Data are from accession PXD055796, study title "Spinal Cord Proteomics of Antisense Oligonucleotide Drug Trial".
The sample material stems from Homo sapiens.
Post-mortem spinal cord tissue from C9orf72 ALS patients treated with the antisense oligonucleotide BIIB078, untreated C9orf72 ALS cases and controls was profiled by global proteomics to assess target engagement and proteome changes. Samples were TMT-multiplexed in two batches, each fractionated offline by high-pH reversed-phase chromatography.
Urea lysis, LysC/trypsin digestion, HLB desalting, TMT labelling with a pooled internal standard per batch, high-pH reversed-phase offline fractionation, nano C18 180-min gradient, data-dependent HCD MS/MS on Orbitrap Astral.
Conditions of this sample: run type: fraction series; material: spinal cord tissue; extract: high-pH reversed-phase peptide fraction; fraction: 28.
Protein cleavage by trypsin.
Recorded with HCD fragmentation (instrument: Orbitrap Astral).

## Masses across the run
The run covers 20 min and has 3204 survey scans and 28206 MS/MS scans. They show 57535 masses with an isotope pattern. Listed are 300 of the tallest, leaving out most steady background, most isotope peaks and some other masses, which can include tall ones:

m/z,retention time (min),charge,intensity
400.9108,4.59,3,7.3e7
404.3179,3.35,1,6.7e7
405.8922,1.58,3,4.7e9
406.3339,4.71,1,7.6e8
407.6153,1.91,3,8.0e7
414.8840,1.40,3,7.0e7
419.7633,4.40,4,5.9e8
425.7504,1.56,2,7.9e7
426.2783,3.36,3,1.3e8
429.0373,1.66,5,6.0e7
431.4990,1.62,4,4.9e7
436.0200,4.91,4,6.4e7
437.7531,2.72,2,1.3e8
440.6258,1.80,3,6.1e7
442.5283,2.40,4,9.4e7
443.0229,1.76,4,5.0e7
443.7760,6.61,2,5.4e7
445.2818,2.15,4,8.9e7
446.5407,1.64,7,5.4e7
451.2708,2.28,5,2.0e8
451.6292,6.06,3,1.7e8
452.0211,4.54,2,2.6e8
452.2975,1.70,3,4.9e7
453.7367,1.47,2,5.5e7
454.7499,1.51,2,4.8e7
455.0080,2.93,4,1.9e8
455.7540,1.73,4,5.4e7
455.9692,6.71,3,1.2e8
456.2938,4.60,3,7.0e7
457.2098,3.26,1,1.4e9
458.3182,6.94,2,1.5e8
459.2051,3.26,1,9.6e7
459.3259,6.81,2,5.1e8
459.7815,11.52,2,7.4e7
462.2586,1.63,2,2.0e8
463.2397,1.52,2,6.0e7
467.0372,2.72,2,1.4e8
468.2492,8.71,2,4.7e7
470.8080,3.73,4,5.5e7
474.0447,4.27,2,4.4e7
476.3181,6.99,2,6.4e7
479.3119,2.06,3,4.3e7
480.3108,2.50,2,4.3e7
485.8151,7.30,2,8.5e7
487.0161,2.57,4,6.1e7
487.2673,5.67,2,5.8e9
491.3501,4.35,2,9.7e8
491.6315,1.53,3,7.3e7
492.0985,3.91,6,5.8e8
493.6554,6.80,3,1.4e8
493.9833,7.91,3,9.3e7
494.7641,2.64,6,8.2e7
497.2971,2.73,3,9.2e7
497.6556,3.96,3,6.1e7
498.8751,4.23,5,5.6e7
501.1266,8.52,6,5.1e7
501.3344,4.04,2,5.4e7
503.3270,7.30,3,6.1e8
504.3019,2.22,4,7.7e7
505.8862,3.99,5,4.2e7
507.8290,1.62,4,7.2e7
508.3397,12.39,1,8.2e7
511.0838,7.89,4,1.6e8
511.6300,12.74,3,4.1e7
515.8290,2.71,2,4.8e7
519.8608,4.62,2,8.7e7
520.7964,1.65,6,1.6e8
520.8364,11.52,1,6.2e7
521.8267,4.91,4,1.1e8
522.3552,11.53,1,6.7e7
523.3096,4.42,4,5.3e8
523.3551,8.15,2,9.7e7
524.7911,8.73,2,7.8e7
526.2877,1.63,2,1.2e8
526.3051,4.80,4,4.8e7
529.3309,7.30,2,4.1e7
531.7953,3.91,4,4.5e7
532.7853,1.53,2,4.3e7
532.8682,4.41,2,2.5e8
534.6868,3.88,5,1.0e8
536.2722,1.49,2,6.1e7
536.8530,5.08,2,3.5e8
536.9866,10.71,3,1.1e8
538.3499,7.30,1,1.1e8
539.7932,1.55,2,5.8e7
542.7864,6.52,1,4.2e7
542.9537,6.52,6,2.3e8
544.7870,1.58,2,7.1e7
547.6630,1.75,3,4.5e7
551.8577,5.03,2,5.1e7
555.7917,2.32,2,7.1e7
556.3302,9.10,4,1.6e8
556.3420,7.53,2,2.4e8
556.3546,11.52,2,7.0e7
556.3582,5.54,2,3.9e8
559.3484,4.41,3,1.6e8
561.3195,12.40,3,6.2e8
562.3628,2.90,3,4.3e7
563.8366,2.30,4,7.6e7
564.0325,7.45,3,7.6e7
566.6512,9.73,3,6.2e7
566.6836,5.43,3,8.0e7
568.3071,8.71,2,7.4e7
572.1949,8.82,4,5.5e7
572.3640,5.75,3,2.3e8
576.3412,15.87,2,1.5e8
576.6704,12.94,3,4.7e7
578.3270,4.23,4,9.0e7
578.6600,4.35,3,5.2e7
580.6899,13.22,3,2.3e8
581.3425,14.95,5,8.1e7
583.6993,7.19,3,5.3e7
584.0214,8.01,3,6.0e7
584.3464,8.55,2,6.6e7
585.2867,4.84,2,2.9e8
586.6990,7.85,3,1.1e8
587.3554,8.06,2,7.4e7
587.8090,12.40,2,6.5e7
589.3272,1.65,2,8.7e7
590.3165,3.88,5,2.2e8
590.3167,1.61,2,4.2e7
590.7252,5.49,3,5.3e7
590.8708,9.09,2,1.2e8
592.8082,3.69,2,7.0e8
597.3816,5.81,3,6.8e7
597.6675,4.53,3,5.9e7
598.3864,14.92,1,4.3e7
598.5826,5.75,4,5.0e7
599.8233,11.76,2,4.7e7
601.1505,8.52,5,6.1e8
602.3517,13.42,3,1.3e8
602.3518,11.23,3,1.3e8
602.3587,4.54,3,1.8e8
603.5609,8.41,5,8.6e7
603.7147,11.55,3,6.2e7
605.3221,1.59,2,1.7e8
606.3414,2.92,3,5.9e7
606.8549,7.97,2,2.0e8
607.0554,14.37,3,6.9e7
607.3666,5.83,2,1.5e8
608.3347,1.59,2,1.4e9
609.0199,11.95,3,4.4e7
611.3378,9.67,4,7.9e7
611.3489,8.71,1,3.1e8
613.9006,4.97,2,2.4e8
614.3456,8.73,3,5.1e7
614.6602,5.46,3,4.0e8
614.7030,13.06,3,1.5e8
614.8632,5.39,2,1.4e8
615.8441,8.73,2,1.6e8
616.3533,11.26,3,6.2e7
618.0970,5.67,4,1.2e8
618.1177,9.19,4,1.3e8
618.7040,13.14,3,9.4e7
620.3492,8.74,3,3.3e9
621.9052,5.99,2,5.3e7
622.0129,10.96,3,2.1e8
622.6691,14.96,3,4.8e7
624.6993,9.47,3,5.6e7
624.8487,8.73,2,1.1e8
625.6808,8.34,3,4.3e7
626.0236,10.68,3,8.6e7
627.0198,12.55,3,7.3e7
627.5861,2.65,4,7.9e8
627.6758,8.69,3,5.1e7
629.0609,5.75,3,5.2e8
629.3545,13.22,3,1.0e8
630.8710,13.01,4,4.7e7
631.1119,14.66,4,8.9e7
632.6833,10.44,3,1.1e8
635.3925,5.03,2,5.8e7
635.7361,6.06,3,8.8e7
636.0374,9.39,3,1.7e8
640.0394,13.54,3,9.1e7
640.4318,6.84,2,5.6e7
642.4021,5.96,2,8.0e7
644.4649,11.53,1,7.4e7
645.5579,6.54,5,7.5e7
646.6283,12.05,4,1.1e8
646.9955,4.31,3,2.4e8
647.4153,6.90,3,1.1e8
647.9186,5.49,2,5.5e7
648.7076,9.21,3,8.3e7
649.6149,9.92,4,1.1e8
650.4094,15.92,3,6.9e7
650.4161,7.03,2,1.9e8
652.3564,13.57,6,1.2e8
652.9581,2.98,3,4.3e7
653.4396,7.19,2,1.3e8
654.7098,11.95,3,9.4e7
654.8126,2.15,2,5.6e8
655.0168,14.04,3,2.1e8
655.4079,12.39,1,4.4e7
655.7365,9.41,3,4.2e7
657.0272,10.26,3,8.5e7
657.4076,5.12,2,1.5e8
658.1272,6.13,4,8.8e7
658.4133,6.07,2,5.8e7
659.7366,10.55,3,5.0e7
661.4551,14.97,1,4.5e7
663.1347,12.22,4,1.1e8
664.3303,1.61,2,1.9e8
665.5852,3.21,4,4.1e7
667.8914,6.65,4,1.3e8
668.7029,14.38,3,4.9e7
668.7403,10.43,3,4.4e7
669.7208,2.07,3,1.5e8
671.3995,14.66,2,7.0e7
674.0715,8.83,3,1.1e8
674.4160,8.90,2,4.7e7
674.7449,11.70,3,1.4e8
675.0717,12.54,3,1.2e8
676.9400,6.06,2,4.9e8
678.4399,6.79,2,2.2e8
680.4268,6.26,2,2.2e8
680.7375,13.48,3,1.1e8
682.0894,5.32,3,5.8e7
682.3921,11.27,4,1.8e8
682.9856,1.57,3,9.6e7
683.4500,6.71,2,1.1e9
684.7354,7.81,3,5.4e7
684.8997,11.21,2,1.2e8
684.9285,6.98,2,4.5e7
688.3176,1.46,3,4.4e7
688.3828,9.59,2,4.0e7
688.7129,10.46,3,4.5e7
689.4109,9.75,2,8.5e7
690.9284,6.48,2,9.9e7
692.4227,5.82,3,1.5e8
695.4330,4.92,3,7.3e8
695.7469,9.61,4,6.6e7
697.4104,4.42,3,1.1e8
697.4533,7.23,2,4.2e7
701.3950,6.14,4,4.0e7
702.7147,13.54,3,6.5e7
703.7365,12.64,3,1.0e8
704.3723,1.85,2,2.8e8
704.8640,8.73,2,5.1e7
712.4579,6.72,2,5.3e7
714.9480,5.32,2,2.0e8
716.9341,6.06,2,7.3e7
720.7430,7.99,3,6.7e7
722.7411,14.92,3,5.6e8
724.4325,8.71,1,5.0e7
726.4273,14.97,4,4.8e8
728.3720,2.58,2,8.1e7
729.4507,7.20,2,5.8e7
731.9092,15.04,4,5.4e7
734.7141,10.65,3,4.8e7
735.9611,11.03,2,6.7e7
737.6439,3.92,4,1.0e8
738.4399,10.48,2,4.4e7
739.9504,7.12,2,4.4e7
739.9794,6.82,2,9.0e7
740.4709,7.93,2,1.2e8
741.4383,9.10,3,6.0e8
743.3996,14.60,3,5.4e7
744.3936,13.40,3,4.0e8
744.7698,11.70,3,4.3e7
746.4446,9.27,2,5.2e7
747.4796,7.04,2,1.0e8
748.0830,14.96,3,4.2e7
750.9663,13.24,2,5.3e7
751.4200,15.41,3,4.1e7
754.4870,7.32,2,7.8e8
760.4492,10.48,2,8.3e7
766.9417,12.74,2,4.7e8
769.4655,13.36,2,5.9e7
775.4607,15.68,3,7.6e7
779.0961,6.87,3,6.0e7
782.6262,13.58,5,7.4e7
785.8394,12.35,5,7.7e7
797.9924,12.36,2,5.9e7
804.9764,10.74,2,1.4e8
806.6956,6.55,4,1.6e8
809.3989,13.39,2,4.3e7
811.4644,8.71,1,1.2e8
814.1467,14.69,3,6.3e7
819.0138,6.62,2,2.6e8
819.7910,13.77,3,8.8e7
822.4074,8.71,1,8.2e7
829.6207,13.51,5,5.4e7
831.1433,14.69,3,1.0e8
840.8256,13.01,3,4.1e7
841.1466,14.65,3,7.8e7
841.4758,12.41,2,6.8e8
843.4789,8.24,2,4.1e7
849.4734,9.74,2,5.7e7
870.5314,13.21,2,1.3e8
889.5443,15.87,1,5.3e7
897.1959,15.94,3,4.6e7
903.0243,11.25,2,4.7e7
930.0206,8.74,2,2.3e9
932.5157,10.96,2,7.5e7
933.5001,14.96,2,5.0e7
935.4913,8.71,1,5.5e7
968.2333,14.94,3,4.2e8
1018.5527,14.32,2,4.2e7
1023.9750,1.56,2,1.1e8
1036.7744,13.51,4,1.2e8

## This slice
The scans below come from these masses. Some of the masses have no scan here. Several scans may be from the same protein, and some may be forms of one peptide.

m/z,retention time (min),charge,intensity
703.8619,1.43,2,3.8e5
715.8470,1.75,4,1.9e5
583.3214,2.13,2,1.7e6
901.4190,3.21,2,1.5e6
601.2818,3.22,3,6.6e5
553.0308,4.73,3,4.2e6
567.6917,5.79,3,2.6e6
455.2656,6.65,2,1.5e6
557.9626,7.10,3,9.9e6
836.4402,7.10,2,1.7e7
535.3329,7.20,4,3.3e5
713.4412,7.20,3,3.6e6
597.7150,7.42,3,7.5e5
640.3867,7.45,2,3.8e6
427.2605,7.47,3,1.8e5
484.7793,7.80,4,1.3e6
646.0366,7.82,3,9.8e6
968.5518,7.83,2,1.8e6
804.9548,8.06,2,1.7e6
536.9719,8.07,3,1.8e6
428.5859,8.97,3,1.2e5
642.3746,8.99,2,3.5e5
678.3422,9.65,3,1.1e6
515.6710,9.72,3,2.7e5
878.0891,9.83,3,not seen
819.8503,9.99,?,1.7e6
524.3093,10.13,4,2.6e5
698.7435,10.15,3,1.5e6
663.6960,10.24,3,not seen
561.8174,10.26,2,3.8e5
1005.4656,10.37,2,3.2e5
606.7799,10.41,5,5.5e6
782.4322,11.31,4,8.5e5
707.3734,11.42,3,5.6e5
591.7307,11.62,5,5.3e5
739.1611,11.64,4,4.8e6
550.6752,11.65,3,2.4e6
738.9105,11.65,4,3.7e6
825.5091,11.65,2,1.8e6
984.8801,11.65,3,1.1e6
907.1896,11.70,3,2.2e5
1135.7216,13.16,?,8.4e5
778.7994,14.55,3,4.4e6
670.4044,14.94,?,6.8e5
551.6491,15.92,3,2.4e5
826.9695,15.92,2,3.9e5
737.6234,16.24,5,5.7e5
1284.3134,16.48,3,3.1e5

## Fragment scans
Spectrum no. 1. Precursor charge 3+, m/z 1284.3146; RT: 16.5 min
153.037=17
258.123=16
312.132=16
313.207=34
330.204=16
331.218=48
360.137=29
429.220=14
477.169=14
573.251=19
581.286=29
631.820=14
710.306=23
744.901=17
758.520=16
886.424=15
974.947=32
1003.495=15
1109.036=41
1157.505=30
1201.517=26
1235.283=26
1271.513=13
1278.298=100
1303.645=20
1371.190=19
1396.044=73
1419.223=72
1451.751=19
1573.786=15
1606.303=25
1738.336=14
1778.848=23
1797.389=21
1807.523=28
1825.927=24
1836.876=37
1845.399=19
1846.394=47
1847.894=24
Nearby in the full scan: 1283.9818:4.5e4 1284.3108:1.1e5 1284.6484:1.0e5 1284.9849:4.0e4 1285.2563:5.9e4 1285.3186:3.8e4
Peak labels: p-NH3^3 = 1278.298; y2 = 331.218; y2-H2O = 313.207; y10-NH3 = 1303.645; y17^2 = 1003.495; y3-NH3 = 429.220
Candidates, best first:
1) (+304.21)-ATYATSDFTLLELNNAANPAFNLFWAGWDRR via the M+1 peak	about even
2) (+304.21)-ATYATSDFTLLELN(+0.98)NAANPAFNLFWAGWDRR	less likely
The extra dalton could be deamidation or an isotope peak.
From: Protease 1 (P15636, Achromobacter lyticus), a common contaminant, if the peptide is right

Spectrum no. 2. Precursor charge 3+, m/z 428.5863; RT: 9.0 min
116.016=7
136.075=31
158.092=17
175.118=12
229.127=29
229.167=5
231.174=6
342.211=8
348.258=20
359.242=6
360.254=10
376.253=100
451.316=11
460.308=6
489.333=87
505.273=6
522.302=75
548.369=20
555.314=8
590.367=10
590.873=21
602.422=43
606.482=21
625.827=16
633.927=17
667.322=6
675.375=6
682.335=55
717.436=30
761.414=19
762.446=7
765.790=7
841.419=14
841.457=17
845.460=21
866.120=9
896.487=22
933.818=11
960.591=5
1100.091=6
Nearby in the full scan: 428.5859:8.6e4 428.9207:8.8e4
Peak labels: b1 = 376.253; b2 = 489.333; y4 = 522.302; y5 = 682.335; b3 = 602.422; Imm-Y = 136.075; y2-NH3 = 229.127; a1 = 348.258; y1-NH3 = 158.092; y1 = 175.118; y3-NH3 = 342.211; b4 = 762.446; y4-NH3 = 505.273; y3 = 359.242
Candidates, best first:
1) (+304.21)-AILC(+57.02)YIAR	almost certain
From: Glutathione S-transferase Mu 4 (GSTM4, Q03013) (or a close relative)

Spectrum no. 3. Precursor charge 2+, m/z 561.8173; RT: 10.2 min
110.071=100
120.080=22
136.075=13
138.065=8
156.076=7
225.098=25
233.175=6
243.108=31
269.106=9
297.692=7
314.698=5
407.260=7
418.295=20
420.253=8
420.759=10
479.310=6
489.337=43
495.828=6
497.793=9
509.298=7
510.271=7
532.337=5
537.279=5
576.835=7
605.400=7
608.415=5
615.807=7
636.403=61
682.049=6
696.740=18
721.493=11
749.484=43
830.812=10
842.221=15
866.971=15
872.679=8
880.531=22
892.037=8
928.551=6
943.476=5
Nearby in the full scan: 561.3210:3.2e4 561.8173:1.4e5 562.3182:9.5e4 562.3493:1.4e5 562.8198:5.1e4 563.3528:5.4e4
Peak labels: Imm-H = 110.071; b3 = 636.403; b4 = 749.484; b2 = 489.337; y2 = 243.108; y2-H2O = 225.098; b5 = 880.531; Imm-F = 120.080; b1 = 418.295; a4 = 721.493; internal MH = 269.106; b6^2 = 509.298; a3 = 608.415
Candidates, best first:
1) (+304.21)-LAFLMHS	almost certain
From: Cysteine--tRNA ligase, cytoplasmic (CARS1, P49589)

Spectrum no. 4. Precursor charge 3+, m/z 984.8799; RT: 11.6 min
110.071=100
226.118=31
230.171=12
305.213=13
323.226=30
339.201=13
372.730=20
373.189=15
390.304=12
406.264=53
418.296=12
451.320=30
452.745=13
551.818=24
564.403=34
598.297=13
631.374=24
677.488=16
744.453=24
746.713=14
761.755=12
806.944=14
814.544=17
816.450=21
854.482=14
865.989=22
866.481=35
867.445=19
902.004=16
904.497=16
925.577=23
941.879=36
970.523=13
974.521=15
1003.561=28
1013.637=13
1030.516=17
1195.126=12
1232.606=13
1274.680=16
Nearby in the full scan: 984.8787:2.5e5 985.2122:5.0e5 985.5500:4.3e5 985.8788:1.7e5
Peak labels: Imm-H = 110.071; b1 = 406.264; y2 = 564.403; internal PQ = 226.118; y1 = 451.320; b6 = 1003.561; b4 = 744.453; b3 = 631.374; y5-NH3 = 925.577; y12-H2O^2 = 816.450; y4 = 814.544; y3 = 677.488; b5 = 904.497; internal IC(+57.02)V = 373.189; internal PQIC(+57.02)V = 598.297; intact tag = 305.213; y6 = 1013.637; internal PQI = 339.201; b20^2 = 1195.126
Candidates, best first:
1) (+304.21)-TPQIC(+57.02)VVGSGPAGFYTAQHLLK(+304.21)	highly likely
From: NADPH:adrenodoxin oxidoreductase, mitochondrial (FDXR, P22570)

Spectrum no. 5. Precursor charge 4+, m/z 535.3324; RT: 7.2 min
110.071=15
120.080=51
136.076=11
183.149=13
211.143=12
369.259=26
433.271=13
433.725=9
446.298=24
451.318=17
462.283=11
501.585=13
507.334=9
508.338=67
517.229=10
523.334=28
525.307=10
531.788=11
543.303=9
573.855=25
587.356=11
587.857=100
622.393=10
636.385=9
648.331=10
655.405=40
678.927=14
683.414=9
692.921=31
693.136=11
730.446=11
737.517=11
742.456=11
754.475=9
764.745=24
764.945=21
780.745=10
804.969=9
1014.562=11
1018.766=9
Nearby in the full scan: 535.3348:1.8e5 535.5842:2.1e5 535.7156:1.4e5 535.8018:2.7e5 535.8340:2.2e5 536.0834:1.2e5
Peak labels: b6^2 = 587.857; y2 = 508.338; Imm-F = 120.080; y3 = 655.405; b8^2 = 692.921; b5^2 = 523.334; b1^2 = 369.259; b3^2 = 446.298; y1 = 451.318; internal PL-CO = 183.149; internal PL = 211.143; b9^2 = 742.456; b1 = 737.517; y4 = 754.475; b7^2 = 636.385
Candidates, best first:
1) (+304.21)-K(+304.21)PGPGEPLVFGK(+304.21)	almost certain
From: Branched-chain-amino-acid aminotransferase, mitochondrial (BCAT2, O15382)

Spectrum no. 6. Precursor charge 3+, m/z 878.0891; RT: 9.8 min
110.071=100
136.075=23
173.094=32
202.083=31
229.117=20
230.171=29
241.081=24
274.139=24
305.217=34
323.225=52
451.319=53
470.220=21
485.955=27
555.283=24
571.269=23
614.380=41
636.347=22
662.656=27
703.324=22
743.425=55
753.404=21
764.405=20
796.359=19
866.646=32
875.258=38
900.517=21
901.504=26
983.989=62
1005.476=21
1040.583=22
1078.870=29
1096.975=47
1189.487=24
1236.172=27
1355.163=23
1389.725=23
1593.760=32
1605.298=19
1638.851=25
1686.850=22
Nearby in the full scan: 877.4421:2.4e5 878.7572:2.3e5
Peak labels: y3 = 743.425; y1 = 451.319; y2 = 614.380; b2 = 173.094; b3 = 274.139; b6-H2O = 571.269; Imm-Y = 136.075
Candidates, best first:
1) TATSLDLEWDNSEAEVQEYK(+304.21)	highly likely
From: Tenascin-R (TNR, Q92752)

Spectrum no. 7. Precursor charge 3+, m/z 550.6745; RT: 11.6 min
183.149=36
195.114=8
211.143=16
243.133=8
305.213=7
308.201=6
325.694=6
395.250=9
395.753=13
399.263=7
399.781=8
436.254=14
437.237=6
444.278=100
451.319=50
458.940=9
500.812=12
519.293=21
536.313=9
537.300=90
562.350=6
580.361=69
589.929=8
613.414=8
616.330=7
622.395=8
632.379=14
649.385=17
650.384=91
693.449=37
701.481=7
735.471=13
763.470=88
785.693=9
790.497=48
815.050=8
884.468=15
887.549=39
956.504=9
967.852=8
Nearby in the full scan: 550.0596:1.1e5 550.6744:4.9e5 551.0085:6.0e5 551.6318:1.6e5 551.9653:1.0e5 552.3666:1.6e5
Peak labels: y5^2 = 444.278; b3 = 650.384; b2 = 537.300; b4 = 763.470; y2 = 580.361; y1 = 451.319; y4 = 790.497; y5 = 887.549; y3 = 693.449; internal LP-CO = 183.149; b2-H2O = 519.293; internal LP = 211.143; b1 = 436.254; b3-H2O = 632.379; y4^2 = 395.753; a4 = 735.471; internal LE = 243.133; internal PP = 195.114; a3 = 622.395; intact tag = 305.213; y2-H2O = 562.350; internal PPLE = 437.237
Candidates, best first:
1) (+304.21)-MTILPPLEK(+304.21)	almost certain
From: Alanine aminotransferase 1 (GPT, P24298)

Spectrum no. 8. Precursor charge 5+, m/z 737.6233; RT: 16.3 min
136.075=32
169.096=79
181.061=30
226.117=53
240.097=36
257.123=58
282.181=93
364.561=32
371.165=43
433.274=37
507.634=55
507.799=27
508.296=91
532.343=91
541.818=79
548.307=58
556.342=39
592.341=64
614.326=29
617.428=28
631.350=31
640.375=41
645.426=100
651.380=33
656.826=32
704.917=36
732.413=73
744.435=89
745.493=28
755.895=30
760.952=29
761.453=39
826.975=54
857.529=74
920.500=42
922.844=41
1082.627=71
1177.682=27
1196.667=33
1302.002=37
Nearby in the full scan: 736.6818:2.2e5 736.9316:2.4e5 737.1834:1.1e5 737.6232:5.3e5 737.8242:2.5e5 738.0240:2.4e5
Peak labels: b3 = 645.426; internal PAL = 282.181; b2 = 532.343; y6 = 744.435; y9^2 = 541.818; y7 = 857.529; y9 = 1082.627; internal QQN = 371.165; b1 = 433.274; internal PALLQQ = 651.380; y10 = 1196.667; y5 = 631.350; y13^2 = 755.895; y5-NH3 = 614.326; a3 = 617.428
Candidates, best first:
1) (+304.21)-QVIQQNPALLPALLQQLGQENPQLLQQISR via the M+1 peak	highly likely
From: UV excision repair protein RAD23 homolog A (RAD23A, P54725)

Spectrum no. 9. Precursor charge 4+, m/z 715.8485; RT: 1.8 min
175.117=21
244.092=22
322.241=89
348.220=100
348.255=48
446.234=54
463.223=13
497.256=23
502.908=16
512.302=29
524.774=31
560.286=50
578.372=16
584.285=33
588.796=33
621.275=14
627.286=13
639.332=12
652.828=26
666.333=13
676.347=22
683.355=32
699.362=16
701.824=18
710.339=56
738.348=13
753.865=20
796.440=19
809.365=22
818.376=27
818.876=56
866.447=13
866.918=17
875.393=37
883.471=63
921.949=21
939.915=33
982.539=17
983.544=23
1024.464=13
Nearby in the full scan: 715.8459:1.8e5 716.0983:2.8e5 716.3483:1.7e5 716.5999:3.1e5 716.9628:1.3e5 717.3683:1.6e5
Peak labels: y8 = 883.471; b11^2 = 710.339; b8^2 = 560.286; b14^2 = 875.393; b15^2 = 939.915; y5 = 584.285; b9^2 = 588.796; y6 = 683.355; b7^2 = 524.774; b13^2 = 818.376; b10^2 = 652.828; y4 = 497.256; internal QD = 244.092; b13-H2O^2 = 809.365; y1 = 175.117; b12^2 = 753.865; y7 = 796.440; b11-NH3^2 = 701.824; y9 = 982.539; y6-NH3 = 666.333; b17-NH3^2 = 1024.464; y8-NH3 = 866.447
Candidates, best first:
1) (+304.21)-RQDDATGAGQDSENEVSLVSGHQR	almost certain
From: Ankyrin-1 (ANK1, P16157)

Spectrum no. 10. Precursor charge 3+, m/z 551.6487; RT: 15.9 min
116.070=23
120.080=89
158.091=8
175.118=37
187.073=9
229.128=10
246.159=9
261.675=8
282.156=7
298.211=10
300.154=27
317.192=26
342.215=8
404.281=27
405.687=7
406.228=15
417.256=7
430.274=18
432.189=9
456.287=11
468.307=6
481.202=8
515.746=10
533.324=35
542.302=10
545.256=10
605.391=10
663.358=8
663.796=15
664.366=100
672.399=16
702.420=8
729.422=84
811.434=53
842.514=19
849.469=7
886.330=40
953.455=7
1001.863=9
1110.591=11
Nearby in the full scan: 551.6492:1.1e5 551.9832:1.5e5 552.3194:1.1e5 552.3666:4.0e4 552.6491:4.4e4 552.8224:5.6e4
Peak labels: b3 = 664.366; Imm-F = 120.080; y7 = 729.422; b4 = 811.434; y1 = 175.118; b2 = 533.324; b1 = 404.281; internal LGE = 300.154; y3 = 317.192; y8 = 842.514; y4 = 430.274; y6 = 672.399; b7 = 1110.591; y2-NH3 = 229.128; internal LLA = 298.211; internal GE = 187.073; y2 = 246.159; y1-NH3 = 158.091
Candidates, best first:
1) (+304.21)-VEMFLGELLAAR	almost certain
From: Nesprin-1 (SYNE1, Q8NF91)

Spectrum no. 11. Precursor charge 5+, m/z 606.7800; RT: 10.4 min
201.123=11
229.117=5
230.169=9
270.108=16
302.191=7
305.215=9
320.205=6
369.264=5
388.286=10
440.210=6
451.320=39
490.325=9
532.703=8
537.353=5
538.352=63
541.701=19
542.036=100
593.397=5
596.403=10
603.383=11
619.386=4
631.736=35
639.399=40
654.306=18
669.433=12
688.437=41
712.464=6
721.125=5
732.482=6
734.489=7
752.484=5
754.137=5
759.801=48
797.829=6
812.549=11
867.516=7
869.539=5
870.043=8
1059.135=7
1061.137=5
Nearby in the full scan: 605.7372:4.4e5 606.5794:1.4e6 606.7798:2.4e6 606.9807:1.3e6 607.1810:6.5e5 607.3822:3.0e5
Peak labels: b6^3 = 542.036; y2 = 538.352; b13^3 = 759.801; b11^3 = 688.437; y3 = 639.399; y1 = 451.320; b9^3 = 631.736; internal PGD = 270.108; b10^3 = 669.433; internal EV-CO = 201.123; b6^2 = 812.549; b5^2 = 596.403; intact tag = 305.215; b3^2 = 490.325; y5 = 867.516; y3^2 = 320.205; y4 = 752.484; b8^3 = 593.397; b1^2 = 369.264; internal EV = 229.117
Candidates, best first:
1) (+304.21)-K(+304.21)IEVIK(+304.21)PGDLGVDLTSK(+304.21) via the M+1 peak	almost certain
From: Electron transfer flavoprotein subunit beta (ETFB, P38117)

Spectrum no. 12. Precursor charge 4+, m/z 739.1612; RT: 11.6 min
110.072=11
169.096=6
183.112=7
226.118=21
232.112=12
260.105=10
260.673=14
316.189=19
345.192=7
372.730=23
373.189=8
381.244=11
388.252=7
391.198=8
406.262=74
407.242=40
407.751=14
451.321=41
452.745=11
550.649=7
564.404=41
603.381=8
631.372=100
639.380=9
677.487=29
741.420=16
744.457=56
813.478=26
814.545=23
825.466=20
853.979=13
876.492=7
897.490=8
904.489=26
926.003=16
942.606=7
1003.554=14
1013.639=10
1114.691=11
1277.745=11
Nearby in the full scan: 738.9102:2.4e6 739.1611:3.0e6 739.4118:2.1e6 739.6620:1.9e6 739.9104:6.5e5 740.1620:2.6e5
Peak labels: b3 = 631.372; b1 = 406.262; b4 = 744.457; y1 = 451.321; y2 = 564.404; y3 = 677.487; b5 = 904.489; y4 = 814.545; internal PQ = 226.118; y12^2 = 825.466; y10^2 = 741.420; y15^2 = 926.003; b6 = 1003.554; y13^2 = 853.979; internal C(+57.02)V-CO = 232.112; Imm-H = 110.072; y7 = 1114.691; y8 = 1277.745; internal C(+57.02)V = 260.105; y6 = 1013.639; y8^2 = 639.380; a3 = 603.381; y14^2 = 897.490; internal IC(+57.02)V = 373.189; y12^3 = 550.649; y5 = 942.606; a5 = 876.492; internal PA = 169.096
Candidates, best first:
1) (+304.21)-TPQIC(+57.02)VVGSGPAGFYTAQHLLK(+304.21) via the M+1 peak	almost certain
From: NADPH:adrenodoxin oxidoreductase, mitochondrial (FDXR, P22570)

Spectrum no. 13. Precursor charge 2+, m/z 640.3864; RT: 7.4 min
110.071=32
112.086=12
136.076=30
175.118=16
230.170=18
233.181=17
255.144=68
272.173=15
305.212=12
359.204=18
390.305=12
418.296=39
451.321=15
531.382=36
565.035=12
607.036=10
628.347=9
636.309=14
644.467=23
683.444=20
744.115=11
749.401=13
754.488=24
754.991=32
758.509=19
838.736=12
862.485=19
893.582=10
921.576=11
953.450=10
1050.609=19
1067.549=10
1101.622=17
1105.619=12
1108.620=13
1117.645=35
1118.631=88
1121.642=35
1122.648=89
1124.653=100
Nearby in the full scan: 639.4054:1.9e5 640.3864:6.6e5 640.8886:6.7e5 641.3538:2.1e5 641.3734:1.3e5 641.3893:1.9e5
Peak labels: y2-NH3 = 255.144; b1 = 418.296; b2 = 531.382; Imm-Y = 136.076; b3 = 644.467; y7 = 862.485; b4 = 758.509; y3 = 359.204; y1 = 175.118; y2 = 272.173; y5 = 636.309; y6 = 749.401; Imm-R-NH3 = 112.086; intact tag = 305.212; a1 = 390.305; b5 = 921.576; a5 = 893.582
Candidates, best first:
1) (+304.21)-LILNYSPR	almost certain
From: Tenascin-R (TNR, Q92752)

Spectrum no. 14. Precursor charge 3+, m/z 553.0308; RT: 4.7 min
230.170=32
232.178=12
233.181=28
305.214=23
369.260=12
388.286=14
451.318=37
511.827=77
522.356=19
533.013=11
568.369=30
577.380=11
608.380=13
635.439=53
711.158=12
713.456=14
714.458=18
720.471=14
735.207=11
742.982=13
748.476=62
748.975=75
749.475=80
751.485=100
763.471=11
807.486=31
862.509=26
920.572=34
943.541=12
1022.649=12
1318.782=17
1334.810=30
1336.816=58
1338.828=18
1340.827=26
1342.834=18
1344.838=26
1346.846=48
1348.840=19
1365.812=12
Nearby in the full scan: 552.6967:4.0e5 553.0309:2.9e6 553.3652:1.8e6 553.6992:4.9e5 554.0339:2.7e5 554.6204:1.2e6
Peak labels: b4^2 = 511.827; y3 = 635.439; y1 = 451.318; y6 = 920.572; y5 = 807.486; b5^2 = 568.369; intact tag = 305.214; y2 = 522.356; b4 = 1022.649; b1^2 = 369.260
Candidates, best first:
1) (+304.21)-K(+304.21)LDGLAK(+304.21)	almost certain
From: Coiled-coil domain-containing protein 136 (CCDC136, Q96JN2) (or a close relative)

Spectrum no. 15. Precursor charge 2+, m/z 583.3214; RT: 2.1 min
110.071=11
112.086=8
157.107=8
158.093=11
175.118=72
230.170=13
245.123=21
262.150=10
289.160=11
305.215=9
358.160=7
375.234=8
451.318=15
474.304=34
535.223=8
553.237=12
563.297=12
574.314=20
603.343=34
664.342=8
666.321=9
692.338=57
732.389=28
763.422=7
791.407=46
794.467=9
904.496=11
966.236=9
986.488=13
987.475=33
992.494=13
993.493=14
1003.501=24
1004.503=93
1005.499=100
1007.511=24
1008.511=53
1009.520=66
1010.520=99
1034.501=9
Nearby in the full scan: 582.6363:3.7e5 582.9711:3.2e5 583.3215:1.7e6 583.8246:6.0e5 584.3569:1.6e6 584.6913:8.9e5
Peak labels: y1 = 175.118; b4 = 791.407; y5 = 603.343; y6 = 732.389; y2-NH3 = 245.123; p-H2O^2 = 574.314; b2 = 563.297; y1-NH3 = 158.093; b5 = 904.496; y2 = 262.150; intact tag = 305.215; y3 = 375.234; y1-H2O = 157.107; Imm-R-NH3 = 112.086; internal ELD = 358.160
Candidates, best first:
1) (+304.21)-EELDLSR	less likely
2) (+304.21)-EELLDSR	less likely
Two adjacent residues could be the other way round.

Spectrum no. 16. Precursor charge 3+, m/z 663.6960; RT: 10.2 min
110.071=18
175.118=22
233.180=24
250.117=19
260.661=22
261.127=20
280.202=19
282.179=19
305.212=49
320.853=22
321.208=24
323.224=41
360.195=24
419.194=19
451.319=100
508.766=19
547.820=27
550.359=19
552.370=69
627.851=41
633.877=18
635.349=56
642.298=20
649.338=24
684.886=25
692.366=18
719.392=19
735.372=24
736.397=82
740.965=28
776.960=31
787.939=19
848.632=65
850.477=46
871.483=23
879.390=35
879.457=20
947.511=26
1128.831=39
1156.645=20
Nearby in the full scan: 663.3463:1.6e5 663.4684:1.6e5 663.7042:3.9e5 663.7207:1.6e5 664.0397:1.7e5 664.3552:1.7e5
Peak labels: y1 = 451.319; b4 = 736.397; y2 = 552.370; b3 = 635.349; y7 = 1156.645
Candidates, best first:
1) (+304.21)-GWSTPPIC(+57.02)SFTK(+304.21)	highly likely
From: Complement factor H-related protein 5 (CFHR5, Q9BXR6)

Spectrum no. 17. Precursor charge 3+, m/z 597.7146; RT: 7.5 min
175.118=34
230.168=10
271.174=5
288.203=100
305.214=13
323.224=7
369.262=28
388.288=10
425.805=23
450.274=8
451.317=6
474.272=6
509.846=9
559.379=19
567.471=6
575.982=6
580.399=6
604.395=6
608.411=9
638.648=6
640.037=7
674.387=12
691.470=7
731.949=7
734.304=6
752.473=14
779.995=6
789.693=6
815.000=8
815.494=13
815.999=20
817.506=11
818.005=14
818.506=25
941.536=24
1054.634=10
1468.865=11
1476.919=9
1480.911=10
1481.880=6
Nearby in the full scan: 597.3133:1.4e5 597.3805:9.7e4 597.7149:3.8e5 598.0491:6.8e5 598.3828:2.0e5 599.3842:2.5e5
Peak labels: y2 = 288.203; y1 = 175.118; b1^2 = 369.262; y9 = 941.536; b2^2 = 425.805; b5^2 = 559.379; b9^2 = 752.473; intact tag = 305.214; y6 = 674.387; y10 = 1054.634; b4^2 = 509.846; y4 = 474.272; y2-NH3 = 271.174
Candidates, best first:
1) (+304.21)-K(+304.21)LPAVVTADLR	almost certain
From: Electron transfer flavoprotein subunit beta (ETFB, P38117)

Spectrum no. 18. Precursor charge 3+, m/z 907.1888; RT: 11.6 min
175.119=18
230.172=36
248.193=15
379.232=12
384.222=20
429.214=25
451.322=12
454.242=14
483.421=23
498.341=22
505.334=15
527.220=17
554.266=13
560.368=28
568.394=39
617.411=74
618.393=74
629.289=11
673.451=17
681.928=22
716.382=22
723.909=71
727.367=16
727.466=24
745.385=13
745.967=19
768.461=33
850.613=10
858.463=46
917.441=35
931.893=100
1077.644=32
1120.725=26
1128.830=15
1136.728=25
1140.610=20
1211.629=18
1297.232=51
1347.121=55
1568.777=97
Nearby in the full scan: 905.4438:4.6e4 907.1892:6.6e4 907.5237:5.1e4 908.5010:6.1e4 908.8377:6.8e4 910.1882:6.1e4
Peak labels: b6^2 = 617.411; y8 = 858.463; b5 = 1120.725; b7^2 = 681.928; internal LQAA = 384.222; y11-H2O = 1140.610; b8^2 = 745.967; y12-H2O = 1211.629; y1 = 175.119; y7-H2O = 727.367; y7 = 745.385; b2 = 850.613
Candidates, best first:
1) (+304.21)-K(+304.21)LQAALEQAQATLTSPEVGR	highly likely
From: Nesprin-1 (SYNE1, Q8NF91)

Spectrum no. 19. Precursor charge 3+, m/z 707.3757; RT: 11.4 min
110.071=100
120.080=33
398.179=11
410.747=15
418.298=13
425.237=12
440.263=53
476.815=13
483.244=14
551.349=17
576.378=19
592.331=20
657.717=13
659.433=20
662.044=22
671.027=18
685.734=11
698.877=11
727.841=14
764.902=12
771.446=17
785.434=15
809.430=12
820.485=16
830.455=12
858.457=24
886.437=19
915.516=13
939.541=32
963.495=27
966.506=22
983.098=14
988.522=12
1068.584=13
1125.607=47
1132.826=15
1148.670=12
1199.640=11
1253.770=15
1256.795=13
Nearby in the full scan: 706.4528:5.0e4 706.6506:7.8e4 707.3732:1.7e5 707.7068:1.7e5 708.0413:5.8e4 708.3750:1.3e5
Peak labels: Imm-H = 110.071; y4 = 440.263; y10 = 1125.607; Imm-F = 120.080; y8 = 939.541; b4 = 858.457; b2 = 551.349; b9^2 = 727.841; y9 = 1068.584; a4 = 830.455; y7-NH3 = 809.430
Candidates, best first:
1) (+304.21)-VFFC(+57.02)HGELC(+57.02)IIPAPR	almost certain
From: Protein ecdysoneless homolog (ECD, O95905)

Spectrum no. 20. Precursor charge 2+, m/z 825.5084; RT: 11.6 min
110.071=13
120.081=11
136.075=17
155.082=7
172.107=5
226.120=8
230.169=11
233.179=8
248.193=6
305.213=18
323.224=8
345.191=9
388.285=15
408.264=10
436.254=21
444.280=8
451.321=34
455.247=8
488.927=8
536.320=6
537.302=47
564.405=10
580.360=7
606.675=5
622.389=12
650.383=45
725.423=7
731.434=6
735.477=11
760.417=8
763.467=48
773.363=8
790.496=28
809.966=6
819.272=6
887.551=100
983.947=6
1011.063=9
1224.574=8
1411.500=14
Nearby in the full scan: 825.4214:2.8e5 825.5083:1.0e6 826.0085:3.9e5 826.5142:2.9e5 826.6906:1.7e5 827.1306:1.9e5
Same neutral mass as scan 7, at another charge and at about the same time. The peaks in common include scan 7's b2, b3, b4, y1, y2, y4, y5 and y5^2.
Peak labels: y5 = 887.551; b4 = 763.467; b2 = 537.302; b3 = 650.383; y1 = 451.321; y4 = 790.496; b1 = 436.254; intact tag = 305.213; a3 = 622.389; a4 = 735.477; a1 = 408.264; y5^2 = 444.280; y2 = 580.360
Candidates, best first:
1) (+304.21)-MTILPPLEK(+304.21)	almost certain
From: Alanine aminotransferase 1 (GPT, P24298)

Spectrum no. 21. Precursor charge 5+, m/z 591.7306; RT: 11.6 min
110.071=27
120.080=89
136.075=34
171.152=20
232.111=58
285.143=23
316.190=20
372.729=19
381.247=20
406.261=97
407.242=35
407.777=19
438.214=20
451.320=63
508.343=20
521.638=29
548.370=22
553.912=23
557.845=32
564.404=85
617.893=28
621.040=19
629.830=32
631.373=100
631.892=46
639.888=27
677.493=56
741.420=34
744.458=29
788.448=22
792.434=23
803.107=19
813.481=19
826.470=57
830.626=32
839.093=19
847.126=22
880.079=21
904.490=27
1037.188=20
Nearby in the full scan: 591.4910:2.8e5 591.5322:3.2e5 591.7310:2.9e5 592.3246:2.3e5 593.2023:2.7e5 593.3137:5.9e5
Peak labels: b3 = 631.373; b1 = 406.261; Imm-F = 120.080; y2 = 564.404; y1 = 451.320; y3 = 677.493; Imm-Y = 136.075; y10^2 = 741.420; y7^2 = 557.845; b4 = 744.458; Imm-H = 110.071; b5 = 904.490; y4^2 = 407.777
Candidates, best first:
1) (+304.21)-TPQIC(+57.02)VVGSGPAGFYTAQHLLK(+304.21) via the M+2 peak	highly likely
From: NADPH:adrenodoxin oxidoreductase, mitochondrial (FDXR, P22570)

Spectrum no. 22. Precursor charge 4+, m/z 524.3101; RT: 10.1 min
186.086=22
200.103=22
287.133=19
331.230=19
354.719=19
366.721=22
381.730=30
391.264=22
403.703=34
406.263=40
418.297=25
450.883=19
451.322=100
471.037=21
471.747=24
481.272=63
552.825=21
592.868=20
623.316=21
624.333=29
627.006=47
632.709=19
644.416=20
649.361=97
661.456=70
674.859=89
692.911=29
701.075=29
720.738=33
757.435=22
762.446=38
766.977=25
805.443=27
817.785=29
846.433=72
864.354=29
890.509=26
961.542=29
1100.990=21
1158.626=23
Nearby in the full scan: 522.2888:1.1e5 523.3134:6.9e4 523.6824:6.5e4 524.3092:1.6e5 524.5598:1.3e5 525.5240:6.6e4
Peak labels: y1 = 451.322; b3 = 649.361; y3 = 661.456; b1 = 406.263; b4 = 762.446; b6 = 961.542; b5 = 890.509; b8-H2O = 1158.626; internal ATN = 287.133; y3^2 = 331.230
Candidates, best first:
1) (+304.21)-TWGLQATNAVSPLK(+304.21)	almost certain
From: Ubiquinone biosynthesis monooxygenase COQ6, mitochondrial (COQ6, Q9Y2Z9)

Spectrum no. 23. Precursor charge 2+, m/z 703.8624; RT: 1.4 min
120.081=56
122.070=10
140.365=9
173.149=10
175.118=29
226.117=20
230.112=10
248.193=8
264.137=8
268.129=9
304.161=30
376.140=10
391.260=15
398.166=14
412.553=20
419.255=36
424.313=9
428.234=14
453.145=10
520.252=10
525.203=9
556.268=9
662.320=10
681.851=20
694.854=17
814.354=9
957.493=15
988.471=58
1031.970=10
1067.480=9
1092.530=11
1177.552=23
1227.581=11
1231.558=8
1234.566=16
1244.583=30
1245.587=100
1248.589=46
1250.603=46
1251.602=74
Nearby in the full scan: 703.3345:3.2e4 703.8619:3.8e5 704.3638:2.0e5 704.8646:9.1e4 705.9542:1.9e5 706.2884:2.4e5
Peak labels: y8 = 988.471; b1 = 419.255; y2 = 304.161; y1 = 175.118; p-H2O^2 = 694.854; b6-NH3 = 957.493; a1 = 391.260; y5 = 662.320
Candidates, best first:
1) (+304.21)-NPQTQTEER	almost certain
From: E3 ubiquitin-protein ligase RNF213 (RNF213, Q63HN8)

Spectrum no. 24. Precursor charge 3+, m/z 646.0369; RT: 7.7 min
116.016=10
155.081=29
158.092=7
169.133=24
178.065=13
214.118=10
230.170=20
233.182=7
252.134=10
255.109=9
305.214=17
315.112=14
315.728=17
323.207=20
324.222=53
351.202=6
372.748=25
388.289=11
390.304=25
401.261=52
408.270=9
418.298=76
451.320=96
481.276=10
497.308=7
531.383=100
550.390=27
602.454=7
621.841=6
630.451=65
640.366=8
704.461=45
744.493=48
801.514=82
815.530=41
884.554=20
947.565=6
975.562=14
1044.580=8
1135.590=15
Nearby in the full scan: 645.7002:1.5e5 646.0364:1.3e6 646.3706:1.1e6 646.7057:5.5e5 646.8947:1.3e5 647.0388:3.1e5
Peak labels: b2 = 531.383; y1 = 451.320; y5 = 801.514; b1 = 418.298; b3 = 630.451; y3^2 = 324.222; y5^2 = 401.261; b4 = 744.493; y4 = 704.461; b5 = 815.530; internal PG = 155.081; y2 = 550.390; a1 = 390.304; intact tag = 305.214; b7 = 1135.590; b6 = 975.562; internal C(+57.02)PG = 315.112; y6^2 = 481.276; internal VN = 214.118; internal PGP = 252.134; p-NH3^3 = 640.366; a3 = 602.454; internal PGPV = 351.202; a6 = 947.565
Candidates, best first:
1) (+304.21)-ILVNAC(+57.02)C(+57.02)PGPVK(+304.21)	almost certain
From: Carbonyl reductase [NADPH] 3 (CBR3, O75828)

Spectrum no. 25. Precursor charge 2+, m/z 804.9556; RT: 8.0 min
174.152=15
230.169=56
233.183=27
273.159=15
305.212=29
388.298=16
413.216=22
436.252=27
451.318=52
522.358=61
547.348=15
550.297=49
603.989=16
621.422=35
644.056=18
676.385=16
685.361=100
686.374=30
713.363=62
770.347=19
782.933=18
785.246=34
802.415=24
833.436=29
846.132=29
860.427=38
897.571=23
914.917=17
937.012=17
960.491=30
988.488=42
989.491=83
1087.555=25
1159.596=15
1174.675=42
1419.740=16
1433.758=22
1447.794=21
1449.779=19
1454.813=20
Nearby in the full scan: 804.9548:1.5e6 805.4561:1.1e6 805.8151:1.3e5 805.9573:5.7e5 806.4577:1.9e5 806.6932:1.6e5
Peak labels: a3 = 685.361; b3 = 713.363; y2 = 522.358; y1 = 451.318; b2 = 550.297; b5 = 988.488; b4 = 860.427; y3 = 621.422; a5 = 960.491; intact tag = 305.212; b1 = 436.252; b6 = 1087.555
Candidates, best first:
1) (+304.21)-MNYFQVAK(+304.21)	almost certain
From: Ubiquitin carboxyl-terminal hydrolase 7 (USP7, Q93009)

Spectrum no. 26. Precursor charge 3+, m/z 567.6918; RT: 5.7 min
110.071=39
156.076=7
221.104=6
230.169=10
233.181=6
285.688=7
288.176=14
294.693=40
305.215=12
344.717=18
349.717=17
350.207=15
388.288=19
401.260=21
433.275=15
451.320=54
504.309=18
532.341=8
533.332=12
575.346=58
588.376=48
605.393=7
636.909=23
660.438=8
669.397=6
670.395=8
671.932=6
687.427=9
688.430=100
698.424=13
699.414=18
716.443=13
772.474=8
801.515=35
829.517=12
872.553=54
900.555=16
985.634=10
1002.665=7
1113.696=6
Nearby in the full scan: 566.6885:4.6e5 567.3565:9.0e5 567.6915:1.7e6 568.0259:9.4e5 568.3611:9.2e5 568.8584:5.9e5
Peak labels: b4 = 688.430; b3 = 575.346; y1 = 451.320; b6 = 872.553; y2 = 588.376; y2^2 = 294.693; Imm-H = 110.071; b5 = 801.515; y3-NH3 = 699.414; b2 = 504.309; y5 = 900.555; y3-NH3^2 = 350.207; b1 = 433.275; y3 = 716.443; y3-H2O = 698.424; intact tag = 305.215; y4 = 829.517; b7 = 985.634; a4 = 660.438; b8 = 1113.696
Candidates, best first:
1) (+304.21)-QAALLALQHK(+304.21)	almost certain
From: Pericentriolar material 1 protein (PCM1, Q15154)

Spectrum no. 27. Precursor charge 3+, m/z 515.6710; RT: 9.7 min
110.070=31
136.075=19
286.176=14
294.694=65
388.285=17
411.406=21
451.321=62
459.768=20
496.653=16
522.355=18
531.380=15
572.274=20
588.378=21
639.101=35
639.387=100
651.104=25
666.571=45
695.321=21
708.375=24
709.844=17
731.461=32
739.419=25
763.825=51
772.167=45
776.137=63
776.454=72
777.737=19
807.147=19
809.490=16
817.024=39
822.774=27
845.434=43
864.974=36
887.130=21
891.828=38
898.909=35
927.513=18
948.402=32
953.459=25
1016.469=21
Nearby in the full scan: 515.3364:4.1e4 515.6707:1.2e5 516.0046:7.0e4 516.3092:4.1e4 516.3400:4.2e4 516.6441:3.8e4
Peak labels: y2^2 = 294.694; y1 = 451.321; b4 = 731.461; Imm-H = 110.070; y2 = 588.378; y2-NH3^2 = 286.176
Candidates, best first:
1) (+304.21)-DVLVLLHK(+304.21)	about even
From: Nucleolar pre-ribosomal-associated protein 1 (URB1, O60287), if the peptide is right

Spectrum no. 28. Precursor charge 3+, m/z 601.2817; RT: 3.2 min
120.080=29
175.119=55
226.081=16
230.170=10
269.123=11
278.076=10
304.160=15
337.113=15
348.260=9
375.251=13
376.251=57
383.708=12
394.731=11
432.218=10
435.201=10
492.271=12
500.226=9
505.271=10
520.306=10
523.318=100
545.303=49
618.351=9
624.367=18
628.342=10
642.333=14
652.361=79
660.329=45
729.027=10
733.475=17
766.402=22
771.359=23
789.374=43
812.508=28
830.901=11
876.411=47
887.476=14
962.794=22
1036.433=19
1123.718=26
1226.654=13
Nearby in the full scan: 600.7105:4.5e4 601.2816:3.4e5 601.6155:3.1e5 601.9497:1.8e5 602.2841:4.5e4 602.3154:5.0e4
Peak labels: b2 = 523.318; b3 = 652.361; b1 = 376.251; y1 = 175.119; y4 = 545.303; y7 = 876.411; y5 = 660.329; y6 = 789.374; Imm-F = 120.080; y6-H2O = 771.359; b4 = 766.402; y8 = 1036.433; a3 = 624.367; y2 = 304.160; y3 = 432.218; a1 = 348.260
Candidates, best first:
1) (+304.21)-AFENC(+57.02)SEDLQER	almost certain
From: Carbonyl reductase [NADPH] 3 (CBR3, O75828)

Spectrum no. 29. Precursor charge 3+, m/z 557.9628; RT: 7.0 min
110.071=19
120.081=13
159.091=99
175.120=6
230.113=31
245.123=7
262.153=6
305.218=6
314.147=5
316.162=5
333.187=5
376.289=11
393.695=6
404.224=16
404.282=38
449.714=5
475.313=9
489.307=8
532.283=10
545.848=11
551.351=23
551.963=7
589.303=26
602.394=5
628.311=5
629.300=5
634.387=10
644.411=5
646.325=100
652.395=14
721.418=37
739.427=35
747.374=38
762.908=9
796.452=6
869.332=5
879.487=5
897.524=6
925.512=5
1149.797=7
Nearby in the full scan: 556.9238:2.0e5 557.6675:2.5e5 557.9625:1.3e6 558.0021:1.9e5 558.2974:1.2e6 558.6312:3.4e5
Peak labels: y8 = 646.325; Imm-W = 159.091; b1 = 404.282; y9 = 747.374; b4-H2O = 721.418; b4 = 739.427; internal AAS = 230.113; y7 = 589.303; b2 = 551.351; y4 = 404.224; b3 = 652.395; Imm-F = 120.081; a1 = 376.289; y6 = 532.283; b3-H2O = 634.387; p-H2O^3 = 551.963; y2-NH3 = 245.123; y2 = 262.153; y1 = 175.120; y8-NH3 = 629.300; b5 = 925.512; y3 = 333.187; y8-H2O = 628.311; y3-NH3 = 316.162
Candidates, best first:
1) (+304.21)-VFTSWTGGGAAASR	almost certain
From: Protease 1 (P15636, Achromobacter lyticus), a common contaminant

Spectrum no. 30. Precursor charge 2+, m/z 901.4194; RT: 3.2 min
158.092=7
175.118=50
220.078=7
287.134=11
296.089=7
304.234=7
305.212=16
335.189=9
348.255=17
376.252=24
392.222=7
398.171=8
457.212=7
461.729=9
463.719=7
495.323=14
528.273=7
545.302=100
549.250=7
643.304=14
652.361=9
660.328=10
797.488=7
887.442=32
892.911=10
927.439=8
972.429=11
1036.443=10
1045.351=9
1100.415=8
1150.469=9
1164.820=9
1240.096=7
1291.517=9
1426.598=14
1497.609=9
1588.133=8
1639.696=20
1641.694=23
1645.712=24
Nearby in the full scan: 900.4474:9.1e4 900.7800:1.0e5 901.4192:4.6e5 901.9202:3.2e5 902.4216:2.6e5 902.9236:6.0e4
The same neutral mass as scan 28, at another charge and at about the same time. Shared peaks include that scan's b1, b3, y1, y4, y5 and y8.
Peak labels: y4 = 545.302; y1 = 175.118; b1 = 376.252; a1 = 348.255; intact tag = 305.212; y11 = 1426.598; a2 = 495.323; y5-NH3 = 643.304; y2-NH3 = 287.134; y5 = 660.328; p-NH3^2 = 892.911; y8 = 1036.443; y9 = 1150.469; b3 = 652.361; y1-NH3 = 158.092; y4-NH3 = 528.273
Candidates, best first:
1) (+304.21)-AFENC(+57.02)SEDLQER	almost certain
From: Carbonyl reductase [NADPH] 3 (CBR3, O75828)

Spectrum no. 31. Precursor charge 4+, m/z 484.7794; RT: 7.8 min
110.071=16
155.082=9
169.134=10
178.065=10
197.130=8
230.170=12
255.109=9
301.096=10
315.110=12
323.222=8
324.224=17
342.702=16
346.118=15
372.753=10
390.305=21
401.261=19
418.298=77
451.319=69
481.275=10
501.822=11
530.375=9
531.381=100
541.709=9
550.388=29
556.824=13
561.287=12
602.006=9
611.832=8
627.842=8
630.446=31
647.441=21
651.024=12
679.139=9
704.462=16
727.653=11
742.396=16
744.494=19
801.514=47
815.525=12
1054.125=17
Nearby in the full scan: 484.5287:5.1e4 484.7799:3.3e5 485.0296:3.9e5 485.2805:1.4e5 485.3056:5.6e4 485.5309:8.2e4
The same neutral mass as scan 24, at another charge and at about the same time. Recurring here: that scan's b5, y1, y2, y3^2, y4, y5, y5^2 and y6^2.
Peak labels: b2 = 531.381; b1 = 418.298; y1 = 451.319; y5 = 801.514; b3 = 630.446; y2 = 550.388; a1 = 390.305; y3 = 647.441; b4 = 744.494; y5^2 = 401.261; y3^2 = 324.224; y4 = 704.462; internal NAC(+57.02) = 346.118; y7^2 = 561.287; b5 = 815.525; internal C(+57.02)PG = 315.110; internal PV-CO = 169.134; y6^2 = 481.275; internal PG = 155.082; internal PV = 197.130
Candidates, best first:
1) (+304.21)-ILVNAC(+57.02)C(+57.02)PGPVK(+304.21)	almost certain
From: Carbonyl reductase [NADPH] 3 (CBR3, O75828)

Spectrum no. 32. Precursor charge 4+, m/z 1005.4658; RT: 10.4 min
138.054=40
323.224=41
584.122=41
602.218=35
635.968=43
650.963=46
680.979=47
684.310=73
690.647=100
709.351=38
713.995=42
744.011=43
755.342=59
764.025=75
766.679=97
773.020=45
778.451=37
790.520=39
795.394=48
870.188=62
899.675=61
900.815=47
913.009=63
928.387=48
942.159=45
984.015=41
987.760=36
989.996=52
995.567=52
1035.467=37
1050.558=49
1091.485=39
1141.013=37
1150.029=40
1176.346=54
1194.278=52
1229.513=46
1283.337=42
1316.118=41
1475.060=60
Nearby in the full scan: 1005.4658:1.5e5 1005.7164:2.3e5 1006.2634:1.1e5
Peak labels: y7 = 928.387
Candidates, best first:
1) (+304.21)-M(+15.99)YFLTAHHC(+57.02)GMGTASTAASIVVYWNYQNSTC(+57.02)R via the M+1 peak	about even
From: Protease 1 (P15636, Achromobacter lyticus), a common contaminant, if the peptide is right

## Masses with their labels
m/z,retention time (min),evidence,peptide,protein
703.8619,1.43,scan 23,(+304.21)-NPQTQTEER,RNF213
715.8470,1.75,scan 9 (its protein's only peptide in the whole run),(+304.21)-RQDDATGAGQDSENEVSLVSGHQR,ANK1 (rests on one peptide)
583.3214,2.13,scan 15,(+304.21)-EELDLSR (only a guess),-
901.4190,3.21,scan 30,(+304.21)-AFENC(+57.02)SEDLQER,CBR3
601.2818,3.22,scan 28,(+304.21)-AFENC(+57.02)SEDLQER,CBR3
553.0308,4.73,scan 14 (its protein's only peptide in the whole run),(+304.21)-K(+304.21)LDGLAK(+304.21),CCDC136 (or a close relative) (rests on one peptide)
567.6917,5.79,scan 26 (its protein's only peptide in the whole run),(+304.21)-QAALLALQHK(+304.21),PCM1 (rests on one peptide)
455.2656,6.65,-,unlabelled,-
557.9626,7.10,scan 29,(+304.21)-VFTSWTGGGAAASR,"Protease 1 (P15636) of Achromobacter lyticus, a contaminant"
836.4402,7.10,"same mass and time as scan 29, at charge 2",(+304.21)-VFTSWTGGGAAASR,"Protease 1 (P15636) of Achromobacter lyticus, a contaminant"
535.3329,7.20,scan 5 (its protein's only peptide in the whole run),(+304.21)-K(+304.21)PGPGEPLVFGK(+304.21),BCAT2 (rests on one peptide)
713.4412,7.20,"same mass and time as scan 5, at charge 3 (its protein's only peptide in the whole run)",(+304.21)-K(+304.21)PGPGEPLVFGK(+304.21),BCAT2 (rests on one peptide)
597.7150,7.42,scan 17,(+304.21)-K(+304.21)LPAVVTADLR,ETFB
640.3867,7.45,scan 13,(+304.21)-LILNYSPR,TNR
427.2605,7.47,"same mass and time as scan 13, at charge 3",(+304.21)-LILNYSPR,TNR
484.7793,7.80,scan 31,(+304.21)-ILVNAC(+57.02)C(+57.02)PGPVK(+304.21),CBR3
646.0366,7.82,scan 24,(+304.21)-ILVNAC(+57.02)C(+57.02)PGPVK(+304.21),CBR3
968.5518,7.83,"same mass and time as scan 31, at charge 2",(+304.21)-ILVNAC(+57.02)C(+57.02)PGPVK(+304.21),CBR3
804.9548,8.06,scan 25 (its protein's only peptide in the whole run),(+304.21)-MNYFQVAK(+304.21),USP7 (rests on one peptide)
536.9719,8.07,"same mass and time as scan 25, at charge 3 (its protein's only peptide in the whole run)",(+304.21)-MNYFQVAK(+304.21),USP7 (rests on one peptide)
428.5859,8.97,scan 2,(+304.21)-AILC(+57.02)YIAR,GSTM4 (or a close relative)
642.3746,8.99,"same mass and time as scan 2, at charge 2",(+304.21)-AILC(+57.02)YIAR,GSTM4 (or a close relative)
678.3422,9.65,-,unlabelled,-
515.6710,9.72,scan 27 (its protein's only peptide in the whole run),(+304.21)-DVLVLLHK(+304.21) (uncertain),"URB1, if the peptide is right (rests on one peptide)"
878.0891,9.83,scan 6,TATSLDLEWDNSEAEVQEYK(+304.21),TNR
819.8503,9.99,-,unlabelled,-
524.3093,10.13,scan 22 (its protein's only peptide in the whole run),(+304.21)-TWGLQATNAVSPLK(+304.21),COQ6 (rests on one peptide)
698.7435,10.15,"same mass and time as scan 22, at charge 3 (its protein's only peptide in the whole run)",(+304.21)-TWGLQATNAVSPLK(+304.21),COQ6 (rests on one peptide)
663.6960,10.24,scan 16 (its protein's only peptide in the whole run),(+304.21)-GWSTPPIC(+57.02)SFTK(+304.21),CFHR5 (rests on one peptide)
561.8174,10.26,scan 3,(+304.21)-LAFLMHS,CARS1
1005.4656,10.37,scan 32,(+304.21)-M(+15.99)YFLTAHHC(+57.02)GMGTASTAASIVVYWNYQNSTC(+57.02)R via the M+1 peak (uncertain),"Protease 1 (P15636) of Achromobacter lyticus, a contaminant, if the peptide is right"
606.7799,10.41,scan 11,(+304.21)-K(+304.21)IEVIK(+304.21)PGDLGVDLTSK(+304.21) via the M+1 peak,ETFB
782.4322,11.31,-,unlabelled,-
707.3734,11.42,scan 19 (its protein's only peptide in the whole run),(+304.21)-VFFC(+57.02)HGELC(+57.02)IIPAPR,ECD (rests on one peptide)
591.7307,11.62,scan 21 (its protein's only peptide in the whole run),(+304.21)-TPQIC(+57.02)VVGSGPAGFYTAQHLLK(+304.21) via the M+2 peak,FDXR (rests on one peptide)
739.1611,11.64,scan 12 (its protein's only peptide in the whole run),(+304.21)-TPQIC(+57.02)VVGSGPAGFYTAQHLLK(+304.21) via the M+1 peak,FDXR (rests on one peptide)
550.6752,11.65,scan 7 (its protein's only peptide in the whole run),(+304.21)-MTILPPLEK(+304.21),GPT (rests on one peptide)
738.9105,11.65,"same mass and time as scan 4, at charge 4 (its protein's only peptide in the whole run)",(+304.21)-TPQIC(+57.02)VVGSGPAGFYTAQHLLK(+304.21),FDXR (rests on one peptide)
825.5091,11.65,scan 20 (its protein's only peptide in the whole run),(+304.21)-MTILPPLEK(+304.21),GPT (rests on one peptide)
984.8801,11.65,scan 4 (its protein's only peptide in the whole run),(+304.21)-TPQIC(+57.02)VVGSGPAGFYTAQHLLK(+304.21),FDXR (rests on one peptide)
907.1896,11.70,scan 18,(+304.21)-K(+304.21)LQAALEQAQATLTSPEVGR,SYNE1
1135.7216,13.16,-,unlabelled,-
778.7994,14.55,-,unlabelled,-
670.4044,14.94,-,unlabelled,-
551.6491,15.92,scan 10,(+304.21)-VEMFLGELLAAR,SYNE1
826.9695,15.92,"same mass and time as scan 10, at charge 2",(+304.21)-VEMFLGELLAAR,SYNE1
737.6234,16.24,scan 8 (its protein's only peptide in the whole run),(+304.21)-QVIQQNPALLPALLQQLGQENPQLLQQISR via the M+1 peak,RAD23A (rests on one peptide)
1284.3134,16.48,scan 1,(+304.21)-ATYATSDFTLLELNNAANPAFNLFWAGWDRR via the M+1 peak (only a guess),"Protease 1 (P15636) of Achromobacter lyticus, a contaminant, if the peptide is right"

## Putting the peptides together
- Scans 6 and 13: 2 peptides of Tenascin-R (TNR, Q92752). These scans cover residues 606-625 and 804-811 of its 1358 residues.
- Scans 10 and 18: 2 peptides of Nesprin-1 (SYNE1, Q8NF91). These scans cover residues 2560-2571 and 5643-5662 of its 8797 residues.
- Scans 11 and 17: 2 peptides of Electron transfer flavoprotein subunit beta (ETFB, P38117). These scans cover residues 176-186 and 205-221 of its 255 residues.
- Scans 24, 28, 30 and 31: 2 peptides of Carbonyl reductase [NADPH] 3 (CBR3, O75828). These scans cover residues 146-157 and 221-232 of its 277 residues.